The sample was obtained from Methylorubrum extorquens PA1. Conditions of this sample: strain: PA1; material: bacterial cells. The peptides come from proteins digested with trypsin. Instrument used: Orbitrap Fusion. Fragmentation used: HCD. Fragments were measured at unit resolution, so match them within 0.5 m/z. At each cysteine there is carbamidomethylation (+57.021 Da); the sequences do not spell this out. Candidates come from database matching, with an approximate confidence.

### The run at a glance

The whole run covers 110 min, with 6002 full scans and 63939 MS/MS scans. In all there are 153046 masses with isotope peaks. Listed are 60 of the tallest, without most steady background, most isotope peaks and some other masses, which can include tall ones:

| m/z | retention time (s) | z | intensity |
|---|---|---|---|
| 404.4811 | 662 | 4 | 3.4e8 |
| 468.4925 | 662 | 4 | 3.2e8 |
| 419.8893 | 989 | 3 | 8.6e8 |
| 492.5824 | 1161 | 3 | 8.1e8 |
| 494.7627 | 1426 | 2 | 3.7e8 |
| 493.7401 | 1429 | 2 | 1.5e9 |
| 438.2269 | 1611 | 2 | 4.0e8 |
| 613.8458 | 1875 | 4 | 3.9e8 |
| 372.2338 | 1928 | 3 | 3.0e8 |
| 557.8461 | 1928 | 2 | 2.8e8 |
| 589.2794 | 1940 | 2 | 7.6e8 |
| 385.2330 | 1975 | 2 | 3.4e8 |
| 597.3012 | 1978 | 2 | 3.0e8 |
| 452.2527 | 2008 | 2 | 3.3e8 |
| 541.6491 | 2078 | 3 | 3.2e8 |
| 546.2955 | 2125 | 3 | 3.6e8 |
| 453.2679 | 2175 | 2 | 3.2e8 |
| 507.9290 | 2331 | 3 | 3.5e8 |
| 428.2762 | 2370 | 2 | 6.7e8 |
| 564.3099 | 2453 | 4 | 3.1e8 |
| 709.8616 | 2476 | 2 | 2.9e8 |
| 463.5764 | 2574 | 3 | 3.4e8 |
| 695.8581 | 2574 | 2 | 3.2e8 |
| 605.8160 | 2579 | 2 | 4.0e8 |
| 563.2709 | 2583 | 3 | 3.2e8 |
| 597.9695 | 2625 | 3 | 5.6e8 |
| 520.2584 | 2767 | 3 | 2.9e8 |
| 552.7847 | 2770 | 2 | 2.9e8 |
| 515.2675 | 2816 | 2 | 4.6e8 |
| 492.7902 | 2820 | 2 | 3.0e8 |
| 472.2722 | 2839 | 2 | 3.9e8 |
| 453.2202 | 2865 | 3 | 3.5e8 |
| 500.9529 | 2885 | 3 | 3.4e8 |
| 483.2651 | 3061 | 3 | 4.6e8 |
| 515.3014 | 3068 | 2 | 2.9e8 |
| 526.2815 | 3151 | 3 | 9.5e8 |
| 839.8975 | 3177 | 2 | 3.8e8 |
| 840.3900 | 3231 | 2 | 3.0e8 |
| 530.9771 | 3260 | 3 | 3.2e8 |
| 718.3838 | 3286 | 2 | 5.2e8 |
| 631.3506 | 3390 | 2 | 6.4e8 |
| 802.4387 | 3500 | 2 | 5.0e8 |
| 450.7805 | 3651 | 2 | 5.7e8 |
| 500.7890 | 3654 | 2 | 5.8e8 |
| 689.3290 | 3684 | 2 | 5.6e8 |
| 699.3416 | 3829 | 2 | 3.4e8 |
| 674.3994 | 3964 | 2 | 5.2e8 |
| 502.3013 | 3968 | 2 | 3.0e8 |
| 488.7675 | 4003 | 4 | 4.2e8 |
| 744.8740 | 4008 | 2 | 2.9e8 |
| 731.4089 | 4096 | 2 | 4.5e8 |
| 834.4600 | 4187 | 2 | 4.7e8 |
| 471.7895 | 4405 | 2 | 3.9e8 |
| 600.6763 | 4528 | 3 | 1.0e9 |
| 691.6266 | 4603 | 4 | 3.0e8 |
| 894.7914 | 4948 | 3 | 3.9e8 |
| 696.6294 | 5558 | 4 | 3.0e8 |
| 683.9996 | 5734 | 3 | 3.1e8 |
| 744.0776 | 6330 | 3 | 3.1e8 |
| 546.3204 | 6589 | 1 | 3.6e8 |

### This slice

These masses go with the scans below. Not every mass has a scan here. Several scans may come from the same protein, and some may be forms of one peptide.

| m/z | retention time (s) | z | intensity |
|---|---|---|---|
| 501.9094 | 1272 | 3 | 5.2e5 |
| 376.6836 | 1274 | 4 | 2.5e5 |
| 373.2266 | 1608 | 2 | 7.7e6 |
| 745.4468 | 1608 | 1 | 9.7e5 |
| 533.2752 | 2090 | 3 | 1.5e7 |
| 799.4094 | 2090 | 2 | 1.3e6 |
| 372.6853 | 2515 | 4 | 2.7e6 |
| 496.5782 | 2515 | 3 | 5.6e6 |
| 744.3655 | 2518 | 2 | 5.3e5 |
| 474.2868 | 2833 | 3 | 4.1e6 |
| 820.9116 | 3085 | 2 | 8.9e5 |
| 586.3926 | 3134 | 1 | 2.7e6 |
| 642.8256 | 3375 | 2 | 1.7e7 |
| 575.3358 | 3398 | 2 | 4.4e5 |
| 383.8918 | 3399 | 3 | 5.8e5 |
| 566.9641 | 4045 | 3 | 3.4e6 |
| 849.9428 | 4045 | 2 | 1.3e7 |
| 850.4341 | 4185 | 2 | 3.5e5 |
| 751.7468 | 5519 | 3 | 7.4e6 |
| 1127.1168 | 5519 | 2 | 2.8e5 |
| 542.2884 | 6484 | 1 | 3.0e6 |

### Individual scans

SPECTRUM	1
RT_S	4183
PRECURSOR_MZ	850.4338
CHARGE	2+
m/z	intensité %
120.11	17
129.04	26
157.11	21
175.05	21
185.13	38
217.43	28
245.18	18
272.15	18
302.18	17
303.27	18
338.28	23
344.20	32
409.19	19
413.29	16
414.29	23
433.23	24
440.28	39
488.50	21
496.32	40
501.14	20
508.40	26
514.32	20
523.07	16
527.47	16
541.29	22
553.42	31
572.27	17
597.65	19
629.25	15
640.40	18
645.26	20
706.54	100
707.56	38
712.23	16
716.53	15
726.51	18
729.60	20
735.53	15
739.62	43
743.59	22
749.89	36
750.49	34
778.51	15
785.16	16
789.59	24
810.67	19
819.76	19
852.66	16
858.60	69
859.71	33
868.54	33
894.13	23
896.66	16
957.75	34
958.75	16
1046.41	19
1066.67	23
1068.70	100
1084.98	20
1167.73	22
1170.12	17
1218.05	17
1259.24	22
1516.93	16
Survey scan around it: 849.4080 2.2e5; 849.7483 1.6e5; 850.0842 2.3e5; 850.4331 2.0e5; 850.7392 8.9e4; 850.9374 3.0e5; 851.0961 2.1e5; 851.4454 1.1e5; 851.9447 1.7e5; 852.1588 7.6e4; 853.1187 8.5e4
Leading candidate: AINDN[+0.9840]DVVAAAVLSGNR
Confidence in the match: highly likely, 85%
Alternatives: AIN[+0.9840]DNDVVAAAVLSGNR (less likely, 10%)
The site of the modification is ambiguous.
Marked peaks (first sequence):
a2 or y1-H2O: 157.11
y1: 175.05
b2: 185.13
y2-NH3: 272.15
b4: 414.29
y4: 433.23
y6: 645.26
y7: 716.53
b7-NH3: 726.51
b7: 743.59
y9: 858.60
y9 13C: 859.71
y10: 957.75
y10 13C: 958.75

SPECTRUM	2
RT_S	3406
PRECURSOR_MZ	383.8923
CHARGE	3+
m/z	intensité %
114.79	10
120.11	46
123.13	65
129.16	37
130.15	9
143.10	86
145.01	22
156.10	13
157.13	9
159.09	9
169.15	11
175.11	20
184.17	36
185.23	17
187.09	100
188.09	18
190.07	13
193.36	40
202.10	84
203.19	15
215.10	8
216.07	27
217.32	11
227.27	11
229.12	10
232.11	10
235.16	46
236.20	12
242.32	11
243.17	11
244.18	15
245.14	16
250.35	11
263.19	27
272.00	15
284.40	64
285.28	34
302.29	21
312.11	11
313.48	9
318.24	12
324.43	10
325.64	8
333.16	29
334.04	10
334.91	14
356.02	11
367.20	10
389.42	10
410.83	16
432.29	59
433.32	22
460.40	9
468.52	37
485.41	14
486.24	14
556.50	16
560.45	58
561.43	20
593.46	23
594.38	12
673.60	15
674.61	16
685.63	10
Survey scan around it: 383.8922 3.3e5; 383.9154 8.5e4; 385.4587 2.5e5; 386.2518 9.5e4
Leading candidate: TIDFLKVTGR
Confidence in the match: almost certain, 99%
Marked peaks:
imm(F): 120.11
y1: 175.11
a2: 187.09
b2: 215.10
y2: 232.11
y3: 333.16
y7++: 410.83
y4: 432.29
y4 13C: 433.32
y8++: 468.52
y5: 560.45
y5 13C: 561.43

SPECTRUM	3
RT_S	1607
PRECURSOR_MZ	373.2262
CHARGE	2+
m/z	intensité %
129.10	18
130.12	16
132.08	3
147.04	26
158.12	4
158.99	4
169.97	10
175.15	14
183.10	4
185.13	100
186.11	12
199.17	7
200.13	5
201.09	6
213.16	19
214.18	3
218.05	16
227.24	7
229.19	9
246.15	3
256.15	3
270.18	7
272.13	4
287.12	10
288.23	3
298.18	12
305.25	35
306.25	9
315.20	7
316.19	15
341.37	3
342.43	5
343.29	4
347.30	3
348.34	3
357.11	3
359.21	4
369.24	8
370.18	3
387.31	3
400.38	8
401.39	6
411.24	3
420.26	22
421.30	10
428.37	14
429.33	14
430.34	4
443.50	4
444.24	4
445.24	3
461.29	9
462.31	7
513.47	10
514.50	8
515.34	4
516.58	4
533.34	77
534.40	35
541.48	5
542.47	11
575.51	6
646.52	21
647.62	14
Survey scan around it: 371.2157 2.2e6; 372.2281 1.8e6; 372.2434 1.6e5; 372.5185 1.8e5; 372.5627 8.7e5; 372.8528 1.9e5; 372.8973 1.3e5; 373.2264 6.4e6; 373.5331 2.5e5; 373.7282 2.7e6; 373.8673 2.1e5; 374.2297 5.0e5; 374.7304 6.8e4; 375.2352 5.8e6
Leading candidate: VLLDSAK
Confidence in the match: almost certain, 99%
Marked peaks:
y1-H2O: 129.10
y1: 147.04
a2: 185.13
b2: 213.16
y2: 218.05
y3: 305.25
y4: 420.26
y5: 533.34
y5 13C: 534.40
y6: 646.52

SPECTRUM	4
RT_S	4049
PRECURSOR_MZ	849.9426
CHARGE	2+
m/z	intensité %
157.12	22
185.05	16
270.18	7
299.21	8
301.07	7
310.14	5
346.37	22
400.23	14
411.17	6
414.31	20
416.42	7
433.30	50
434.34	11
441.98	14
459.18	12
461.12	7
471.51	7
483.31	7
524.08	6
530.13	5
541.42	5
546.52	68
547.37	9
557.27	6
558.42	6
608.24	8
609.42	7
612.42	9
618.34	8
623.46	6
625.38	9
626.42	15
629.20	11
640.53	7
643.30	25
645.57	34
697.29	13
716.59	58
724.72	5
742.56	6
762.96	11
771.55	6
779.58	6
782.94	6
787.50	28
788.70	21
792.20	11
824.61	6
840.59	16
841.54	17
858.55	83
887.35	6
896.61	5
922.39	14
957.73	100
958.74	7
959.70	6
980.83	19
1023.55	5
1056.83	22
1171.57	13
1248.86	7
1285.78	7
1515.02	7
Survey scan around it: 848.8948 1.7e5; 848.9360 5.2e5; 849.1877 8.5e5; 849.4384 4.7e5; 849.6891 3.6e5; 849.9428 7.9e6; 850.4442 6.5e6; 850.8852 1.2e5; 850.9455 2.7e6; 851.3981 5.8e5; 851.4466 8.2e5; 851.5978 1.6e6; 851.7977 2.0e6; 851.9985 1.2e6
Against scan 1, this peptide measures about 0.98 Da lighter. Recurring here: scan 1's b2, b4, y4, y6, y7, y9 and y10.
Leading candidate: AINDNDVVAAAVLSGNR
Confidence in the match: almost certain, 99%
Marked peaks:
a2 or y1-H2O: 157.12
b2: 185.05
b3: 299.21
y3: 346.37
b4: 414.31
y4-NH3: 416.42
y4: 433.30
y4 13C: 434.34
y5: 546.52
y5 13C: 547.37
b6-H2O: 625.38
b6-NH3: 626.42
b6: 643.30
y6: 645.57
y7: 716.59
b7: 742.56
y8: 787.50
b8-NH3: 824.61
y9-H2O: 840.59
y9: 858.55
y10: 957.73
y10 13C: 958.74
y11: 1056.83
y12: 1171.57
b13-H2O: 1248.86
y13: 1285.78
y15: 1515.02

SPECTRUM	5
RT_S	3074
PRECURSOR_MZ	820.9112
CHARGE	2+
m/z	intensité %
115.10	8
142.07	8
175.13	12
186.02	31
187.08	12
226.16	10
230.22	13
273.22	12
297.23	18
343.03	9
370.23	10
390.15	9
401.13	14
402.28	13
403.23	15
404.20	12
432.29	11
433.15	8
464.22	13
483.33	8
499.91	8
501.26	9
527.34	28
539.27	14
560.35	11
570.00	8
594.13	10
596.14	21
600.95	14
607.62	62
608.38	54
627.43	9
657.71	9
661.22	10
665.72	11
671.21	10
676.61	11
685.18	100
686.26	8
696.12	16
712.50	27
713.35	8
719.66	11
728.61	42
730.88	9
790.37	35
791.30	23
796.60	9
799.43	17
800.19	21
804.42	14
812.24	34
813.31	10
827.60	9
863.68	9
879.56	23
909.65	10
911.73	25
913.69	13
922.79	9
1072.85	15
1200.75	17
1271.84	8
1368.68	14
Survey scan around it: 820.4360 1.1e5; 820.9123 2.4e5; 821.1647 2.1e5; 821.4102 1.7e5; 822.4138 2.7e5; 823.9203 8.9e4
Leading candidate: [+43.0058]-AASPAGAYLQEHQVR
Confidence in the match: highly likely, 85%
Alternatives: another sequence or form (less likely, 15%)
Marked peaks:
b1: 115.10
y1: 175.13
b2: 186.02
b3: 273.22
b4: 370.23
y4: 539.27
y10++: 600.95
y12++: 685.18
y13++: 728.61
prec-H2O++: 812.24
y11: 1271.84
y12: 1368.68

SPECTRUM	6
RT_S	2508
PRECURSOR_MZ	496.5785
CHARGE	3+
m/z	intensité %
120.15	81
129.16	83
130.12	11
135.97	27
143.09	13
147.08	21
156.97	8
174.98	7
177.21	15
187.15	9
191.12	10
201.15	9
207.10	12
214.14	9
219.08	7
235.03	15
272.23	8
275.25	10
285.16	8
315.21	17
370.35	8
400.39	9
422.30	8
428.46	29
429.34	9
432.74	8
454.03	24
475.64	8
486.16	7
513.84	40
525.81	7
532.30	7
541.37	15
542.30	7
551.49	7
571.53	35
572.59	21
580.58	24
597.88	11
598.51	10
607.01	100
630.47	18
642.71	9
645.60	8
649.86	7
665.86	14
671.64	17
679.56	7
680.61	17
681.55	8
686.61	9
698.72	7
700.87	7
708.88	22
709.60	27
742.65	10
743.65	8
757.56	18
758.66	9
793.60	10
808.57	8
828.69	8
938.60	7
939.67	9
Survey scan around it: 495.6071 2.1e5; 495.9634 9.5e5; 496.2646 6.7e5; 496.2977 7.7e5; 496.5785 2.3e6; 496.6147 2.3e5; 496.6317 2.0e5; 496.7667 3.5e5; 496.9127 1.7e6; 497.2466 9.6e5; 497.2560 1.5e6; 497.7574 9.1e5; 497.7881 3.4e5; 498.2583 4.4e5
Leading candidate: AGFADSMEKEFKK
Confidence in the match: almost certain, 99%
Marked peaks:
imm(F): 120.15
b2: 129.16
y1: 147.08
y2: 275.25
y3: 422.30
y8++: 513.84
y4: 551.49
y9++: 571.53
y10++: 607.01
b12++ or y11-H2O++: 671.64
y5: 679.56
y11++: 680.61
y12++: 708.88
y6: 808.57
y7: 939.67

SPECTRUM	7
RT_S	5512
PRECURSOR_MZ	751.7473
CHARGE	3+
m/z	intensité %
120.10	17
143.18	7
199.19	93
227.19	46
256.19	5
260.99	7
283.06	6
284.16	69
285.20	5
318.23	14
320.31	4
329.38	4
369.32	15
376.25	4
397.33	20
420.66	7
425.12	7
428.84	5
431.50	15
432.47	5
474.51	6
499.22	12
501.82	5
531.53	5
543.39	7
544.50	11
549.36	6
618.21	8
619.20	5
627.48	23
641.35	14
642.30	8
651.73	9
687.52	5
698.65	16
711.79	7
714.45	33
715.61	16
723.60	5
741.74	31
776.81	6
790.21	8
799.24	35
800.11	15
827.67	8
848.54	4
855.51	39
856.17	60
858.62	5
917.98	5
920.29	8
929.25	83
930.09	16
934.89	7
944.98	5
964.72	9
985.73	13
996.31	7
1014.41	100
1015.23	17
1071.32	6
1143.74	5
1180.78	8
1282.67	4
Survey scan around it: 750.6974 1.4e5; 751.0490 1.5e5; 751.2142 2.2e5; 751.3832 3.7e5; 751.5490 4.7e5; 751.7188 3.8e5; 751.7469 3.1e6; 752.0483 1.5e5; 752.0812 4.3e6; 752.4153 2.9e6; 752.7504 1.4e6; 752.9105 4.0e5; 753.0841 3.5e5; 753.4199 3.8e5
Leading candidate: ILGLFLDSITTDHISPAGNIR
Confidence in the match: almost certain, 99%
Marked peaks:
imm(F): 120.10
a2: 199.19
b2: 227.19
a3: 256.19
b3: 284.16
a4: 369.32
b4: 397.33
b5: 544.50
y6: 627.48
y12++: 641.35
y18-H2O+++ or y18-NH3+++: 651.73
y7: 714.45
y7 13C: 715.61
y14++: 741.74
y15-H2O++: 790.21
y15++: 799.24
y8: 827.67
y16++: 855.51
y17-H2O++: 920.29
y17++: 929.25
y9: 964.72
y18++: 985.73
y19++: 1014.41
y11: 1180.78

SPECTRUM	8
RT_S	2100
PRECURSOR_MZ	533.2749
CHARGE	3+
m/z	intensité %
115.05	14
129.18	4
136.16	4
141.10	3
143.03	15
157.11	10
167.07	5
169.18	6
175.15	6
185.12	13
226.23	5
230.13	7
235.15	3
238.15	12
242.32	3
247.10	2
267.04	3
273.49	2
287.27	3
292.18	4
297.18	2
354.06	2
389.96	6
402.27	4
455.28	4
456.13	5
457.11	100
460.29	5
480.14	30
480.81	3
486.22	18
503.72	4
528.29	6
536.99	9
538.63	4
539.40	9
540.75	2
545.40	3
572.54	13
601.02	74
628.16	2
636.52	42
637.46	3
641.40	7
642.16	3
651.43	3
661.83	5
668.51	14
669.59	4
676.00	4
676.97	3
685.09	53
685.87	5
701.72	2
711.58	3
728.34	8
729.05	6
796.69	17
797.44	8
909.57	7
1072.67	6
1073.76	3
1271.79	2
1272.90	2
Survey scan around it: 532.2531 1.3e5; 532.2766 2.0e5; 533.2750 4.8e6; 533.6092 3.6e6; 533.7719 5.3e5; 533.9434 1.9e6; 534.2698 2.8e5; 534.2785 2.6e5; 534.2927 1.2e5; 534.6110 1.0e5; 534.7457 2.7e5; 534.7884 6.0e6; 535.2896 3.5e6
Relative to scan 5, this peptide measures about 43.00 Da lighter. The peaks in common include that scan's y1, y4, y10++, y11, y12++ and y13++. Moved by the same mass: that scan's b2 to 143.03, b3 to 230.13.
Leading candidate: AASPAGAYLQEHQVR
Confidence in the match: almost certain, 99%
Marked peaks:
a2: 115.05
imm(Y): 136.16
b2: 143.03
y1-H2O: 157.11
y1: 175.15
b3: 230.13
y3: 402.27
y12+++ or b10-H2O++: 457.11
y13-H2O+++: 480.14
y13+++: 486.22
y8++: 536.99
y4: 539.40
y9++: 572.54
y10++: 601.02
y11++: 636.52
y5-NH3: 651.43
y5: 668.51
y5 13C: 669.59
y12++: 685.09
y13++: 728.34
y6: 796.69
y7: 909.57
y8: 1072.67
y8 13C: 1073.76
y11: 1271.79
y11 13C: 1272.90

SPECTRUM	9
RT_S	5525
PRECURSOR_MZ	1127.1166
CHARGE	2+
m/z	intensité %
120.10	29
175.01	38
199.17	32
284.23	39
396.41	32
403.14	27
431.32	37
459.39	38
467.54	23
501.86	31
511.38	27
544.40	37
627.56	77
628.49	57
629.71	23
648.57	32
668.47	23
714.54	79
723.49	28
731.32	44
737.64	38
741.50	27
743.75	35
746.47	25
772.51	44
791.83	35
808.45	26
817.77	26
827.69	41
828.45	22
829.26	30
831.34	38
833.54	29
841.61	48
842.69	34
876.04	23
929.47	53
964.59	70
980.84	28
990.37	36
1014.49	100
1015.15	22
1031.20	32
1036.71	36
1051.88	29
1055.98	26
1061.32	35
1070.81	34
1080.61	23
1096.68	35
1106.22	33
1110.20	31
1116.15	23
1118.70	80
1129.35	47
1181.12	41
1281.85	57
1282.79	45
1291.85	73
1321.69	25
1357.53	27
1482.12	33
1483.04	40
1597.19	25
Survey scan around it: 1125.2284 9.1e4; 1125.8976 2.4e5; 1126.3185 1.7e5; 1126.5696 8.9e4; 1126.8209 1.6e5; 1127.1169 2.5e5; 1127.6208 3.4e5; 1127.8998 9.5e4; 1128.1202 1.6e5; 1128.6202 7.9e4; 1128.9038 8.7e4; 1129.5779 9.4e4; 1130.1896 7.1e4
The same neutral mass as scan 7, in a different charge state and at about the same time. The peaks in common include that scan's b3, b5, y6, y7, y8, y9, y14++ and y19++.
Leading candidate: ILGLFLDSITTDHISPAGNIR
Confidence in the match: almost certain, 99%
Marked peaks:
imm(F): 120.10
y1: 175.01
a2: 199.17
b3: 284.23
y4: 459.39
b5: 544.40
y6: 627.56
y7: 714.54
y14++: 741.50
b7: 772.51
y8: 827.69
b8-H2O: 841.61
y9: 964.59
y19++: 1014.49
y20++: 1070.81
y12: 1281.85
y12 13C: 1282.79
y14: 1482.12

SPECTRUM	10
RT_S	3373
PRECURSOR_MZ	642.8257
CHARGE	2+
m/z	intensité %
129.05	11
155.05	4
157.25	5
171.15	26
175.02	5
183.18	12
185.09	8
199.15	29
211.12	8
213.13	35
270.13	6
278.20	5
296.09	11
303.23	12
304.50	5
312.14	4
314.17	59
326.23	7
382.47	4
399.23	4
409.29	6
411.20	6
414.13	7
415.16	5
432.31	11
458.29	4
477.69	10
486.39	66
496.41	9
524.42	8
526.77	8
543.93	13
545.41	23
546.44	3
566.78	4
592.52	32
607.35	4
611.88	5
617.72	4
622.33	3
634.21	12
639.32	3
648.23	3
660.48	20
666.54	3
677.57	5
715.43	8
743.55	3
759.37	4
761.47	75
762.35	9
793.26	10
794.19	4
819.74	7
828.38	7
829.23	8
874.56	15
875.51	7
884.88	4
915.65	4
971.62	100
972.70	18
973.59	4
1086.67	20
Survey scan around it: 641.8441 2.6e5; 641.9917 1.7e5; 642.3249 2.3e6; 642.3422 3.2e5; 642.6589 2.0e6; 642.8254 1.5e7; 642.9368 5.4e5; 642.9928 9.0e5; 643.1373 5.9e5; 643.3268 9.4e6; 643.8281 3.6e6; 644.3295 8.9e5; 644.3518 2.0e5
Leading candidate: TPDPITDIEGAR
Confidence in the match: almost certain, 99%
Marked peaks:
y1-H2O: 157.25
a2: 171.15
b2: 199.15
b3-H2O: 296.09
y3: 303.23
b3: 314.17
b4: 411.20
y4: 432.31
y9++: 486.39
a5: 496.41
b5: 524.42
y10++: 543.93
y5: 545.41
y5 13C: 546.44
y11++: 592.52
b6-H2O: 607.35
prec-H2O++: 634.21
y6: 660.48
y7-H2O: 743.55
y7: 761.47
y7 13C: 762.35
y8: 874.56
y8 13C: 875.51
y9: 971.62
y9 13C: 972.70
y10: 1086.67

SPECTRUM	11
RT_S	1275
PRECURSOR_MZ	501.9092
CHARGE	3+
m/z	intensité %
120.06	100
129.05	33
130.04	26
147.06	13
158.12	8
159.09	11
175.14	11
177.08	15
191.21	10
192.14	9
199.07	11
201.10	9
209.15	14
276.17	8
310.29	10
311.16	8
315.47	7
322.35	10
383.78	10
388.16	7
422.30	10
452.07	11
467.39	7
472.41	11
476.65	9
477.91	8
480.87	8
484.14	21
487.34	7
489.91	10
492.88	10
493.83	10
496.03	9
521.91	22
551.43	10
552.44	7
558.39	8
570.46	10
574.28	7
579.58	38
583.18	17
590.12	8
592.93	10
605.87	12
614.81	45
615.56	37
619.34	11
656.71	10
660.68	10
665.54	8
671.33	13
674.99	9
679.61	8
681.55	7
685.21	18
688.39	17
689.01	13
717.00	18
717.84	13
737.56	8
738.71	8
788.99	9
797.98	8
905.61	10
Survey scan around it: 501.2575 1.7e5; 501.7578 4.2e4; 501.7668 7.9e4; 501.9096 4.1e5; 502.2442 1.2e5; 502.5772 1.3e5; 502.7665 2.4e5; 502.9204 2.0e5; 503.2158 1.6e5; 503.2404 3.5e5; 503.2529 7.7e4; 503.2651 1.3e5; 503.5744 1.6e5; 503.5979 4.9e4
Relative to scan 6, this peptide measures about 15.99 Da heavier. The peaks in common include scan 6's b2, y1, y3 and y4. Moved by the same mass, divided by the ion's charge: scan 6's y8++ to 521.91, y9++ to 579.58, y10++ to 614.81, y11++ to 688.39, y12++ to 717.00.
Leading candidate: AGFADSM[+15.9949]EKEFKK
Confidence in the match: almost certain, 99%
Marked peaks:
imm(F): 120.06
b2: 129.05
y1: 147.06
b3: 276.17
y3: 422.30
prec-H2O+++: 496.03
y8++: 521.91
y4: 551.43
y9++: 579.58
y10++: 614.81
b11++: 615.56
y11++: 688.39
y12++: 717.00

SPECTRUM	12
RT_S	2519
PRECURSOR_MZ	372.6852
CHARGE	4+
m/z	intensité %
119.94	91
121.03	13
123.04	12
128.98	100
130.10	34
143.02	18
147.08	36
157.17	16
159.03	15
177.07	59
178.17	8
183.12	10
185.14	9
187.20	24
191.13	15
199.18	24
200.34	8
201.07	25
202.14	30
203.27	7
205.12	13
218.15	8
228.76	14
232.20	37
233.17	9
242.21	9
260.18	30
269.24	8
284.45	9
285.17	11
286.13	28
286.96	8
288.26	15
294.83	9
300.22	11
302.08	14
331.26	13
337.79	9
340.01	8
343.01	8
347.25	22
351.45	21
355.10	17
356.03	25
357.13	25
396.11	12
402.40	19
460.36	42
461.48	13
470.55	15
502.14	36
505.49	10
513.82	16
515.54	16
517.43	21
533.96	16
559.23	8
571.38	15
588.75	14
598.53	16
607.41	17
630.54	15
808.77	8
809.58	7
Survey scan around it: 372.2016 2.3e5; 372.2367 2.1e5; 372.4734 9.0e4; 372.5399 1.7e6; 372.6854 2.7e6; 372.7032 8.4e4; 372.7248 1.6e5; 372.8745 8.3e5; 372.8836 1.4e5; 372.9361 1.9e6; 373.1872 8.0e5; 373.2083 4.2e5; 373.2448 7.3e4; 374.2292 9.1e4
Same neutral mass as scan 6, in a different charge state and at about the same time. Recurring here: scan 6's b2, y1, y8++ and y9++.
Leading candidate: AGFADSMEKEFKK
Confidence in the match: almost certain, 98%
Marked peaks:
imm(F): 119.94
b2: 128.98
y1: 147.08
y5++: 340.01
b4: 347.25
b9-H2O++: 460.36
y7++: 470.55
y8++: 513.82
b10++: 533.96
y9++: 571.38

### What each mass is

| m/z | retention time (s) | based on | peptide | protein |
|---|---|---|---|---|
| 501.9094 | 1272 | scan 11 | AGFADSM[+15.9949]EKEFKK | Aconitate hydratase (B7KPW5) |
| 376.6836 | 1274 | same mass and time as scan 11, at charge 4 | AGFADSM[+15.9949]EKEFKK | Aconitate hydratase (B7KPW5) |
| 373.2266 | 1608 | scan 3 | VLLDSAK | Aconitate hydratase (B7KPW5) |
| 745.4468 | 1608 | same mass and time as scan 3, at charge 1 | VLLDSAK | Aconitate hydratase (B7KPW5) |
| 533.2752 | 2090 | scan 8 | AASPAGAYLQEHQVR | Aconitate hydratase (B7KPW5) |
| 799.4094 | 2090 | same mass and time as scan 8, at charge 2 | AASPAGAYLQEHQVR | Aconitate hydratase (B7KPW5) |
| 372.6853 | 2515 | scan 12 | AGFADSMEKEFKK | Aconitate hydratase (B7KPW5) |
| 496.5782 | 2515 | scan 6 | AGFADSMEKEFKK | Aconitate hydratase (B7KPW5) |
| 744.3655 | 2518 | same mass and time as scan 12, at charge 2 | AGFADSMEKEFKK | Aconitate hydratase (B7KPW5) |
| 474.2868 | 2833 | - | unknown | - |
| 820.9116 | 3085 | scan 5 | [+43.0058]-AASPAGAYLQEHQVR | Aconitate hydratase (B7KPW5) |
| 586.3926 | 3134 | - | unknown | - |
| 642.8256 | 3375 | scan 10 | TPDPITDIEGAR | Aconitate hydratase (B7KPW5) |
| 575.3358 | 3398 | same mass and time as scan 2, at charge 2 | TIDFLKVTGR | Aconitate hydratase (B7KPW5) |
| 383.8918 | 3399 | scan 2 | TIDFLKVTGR | Aconitate hydratase (B7KPW5) |
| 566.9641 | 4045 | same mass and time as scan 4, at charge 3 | AINDNDVVAAAVLSGNR | Aconitate hydratase (B7KPW5) |
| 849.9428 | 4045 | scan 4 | AINDNDVVAAAVLSGNR | Aconitate hydratase (B7KPW5) |
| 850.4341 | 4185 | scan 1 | AINDN[+0.9840]DVVAAAVLSGNR (site uncertain) | Aconitate hydratase (B7KPW5) |
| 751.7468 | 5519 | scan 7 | ILGLFLDSITTDHISPAGNIR | Aconitate hydratase (B7KPW5) |
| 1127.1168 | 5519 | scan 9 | ILGLFLDSITTDHISPAGNIR | Aconitate hydratase (B7KPW5) |
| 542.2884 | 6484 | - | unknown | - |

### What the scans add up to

- Scans 1, 2, 3, 4, 5, 6, 7, 8, 9, 10, 11 and 12: 7 peptides of Aconitate hydratase (Mchl_2862, B7KPW5, Methylorubrum extorquens). These scans cover residues 325-334, 387-406, 519-535 and 654-701 of its 899 residues.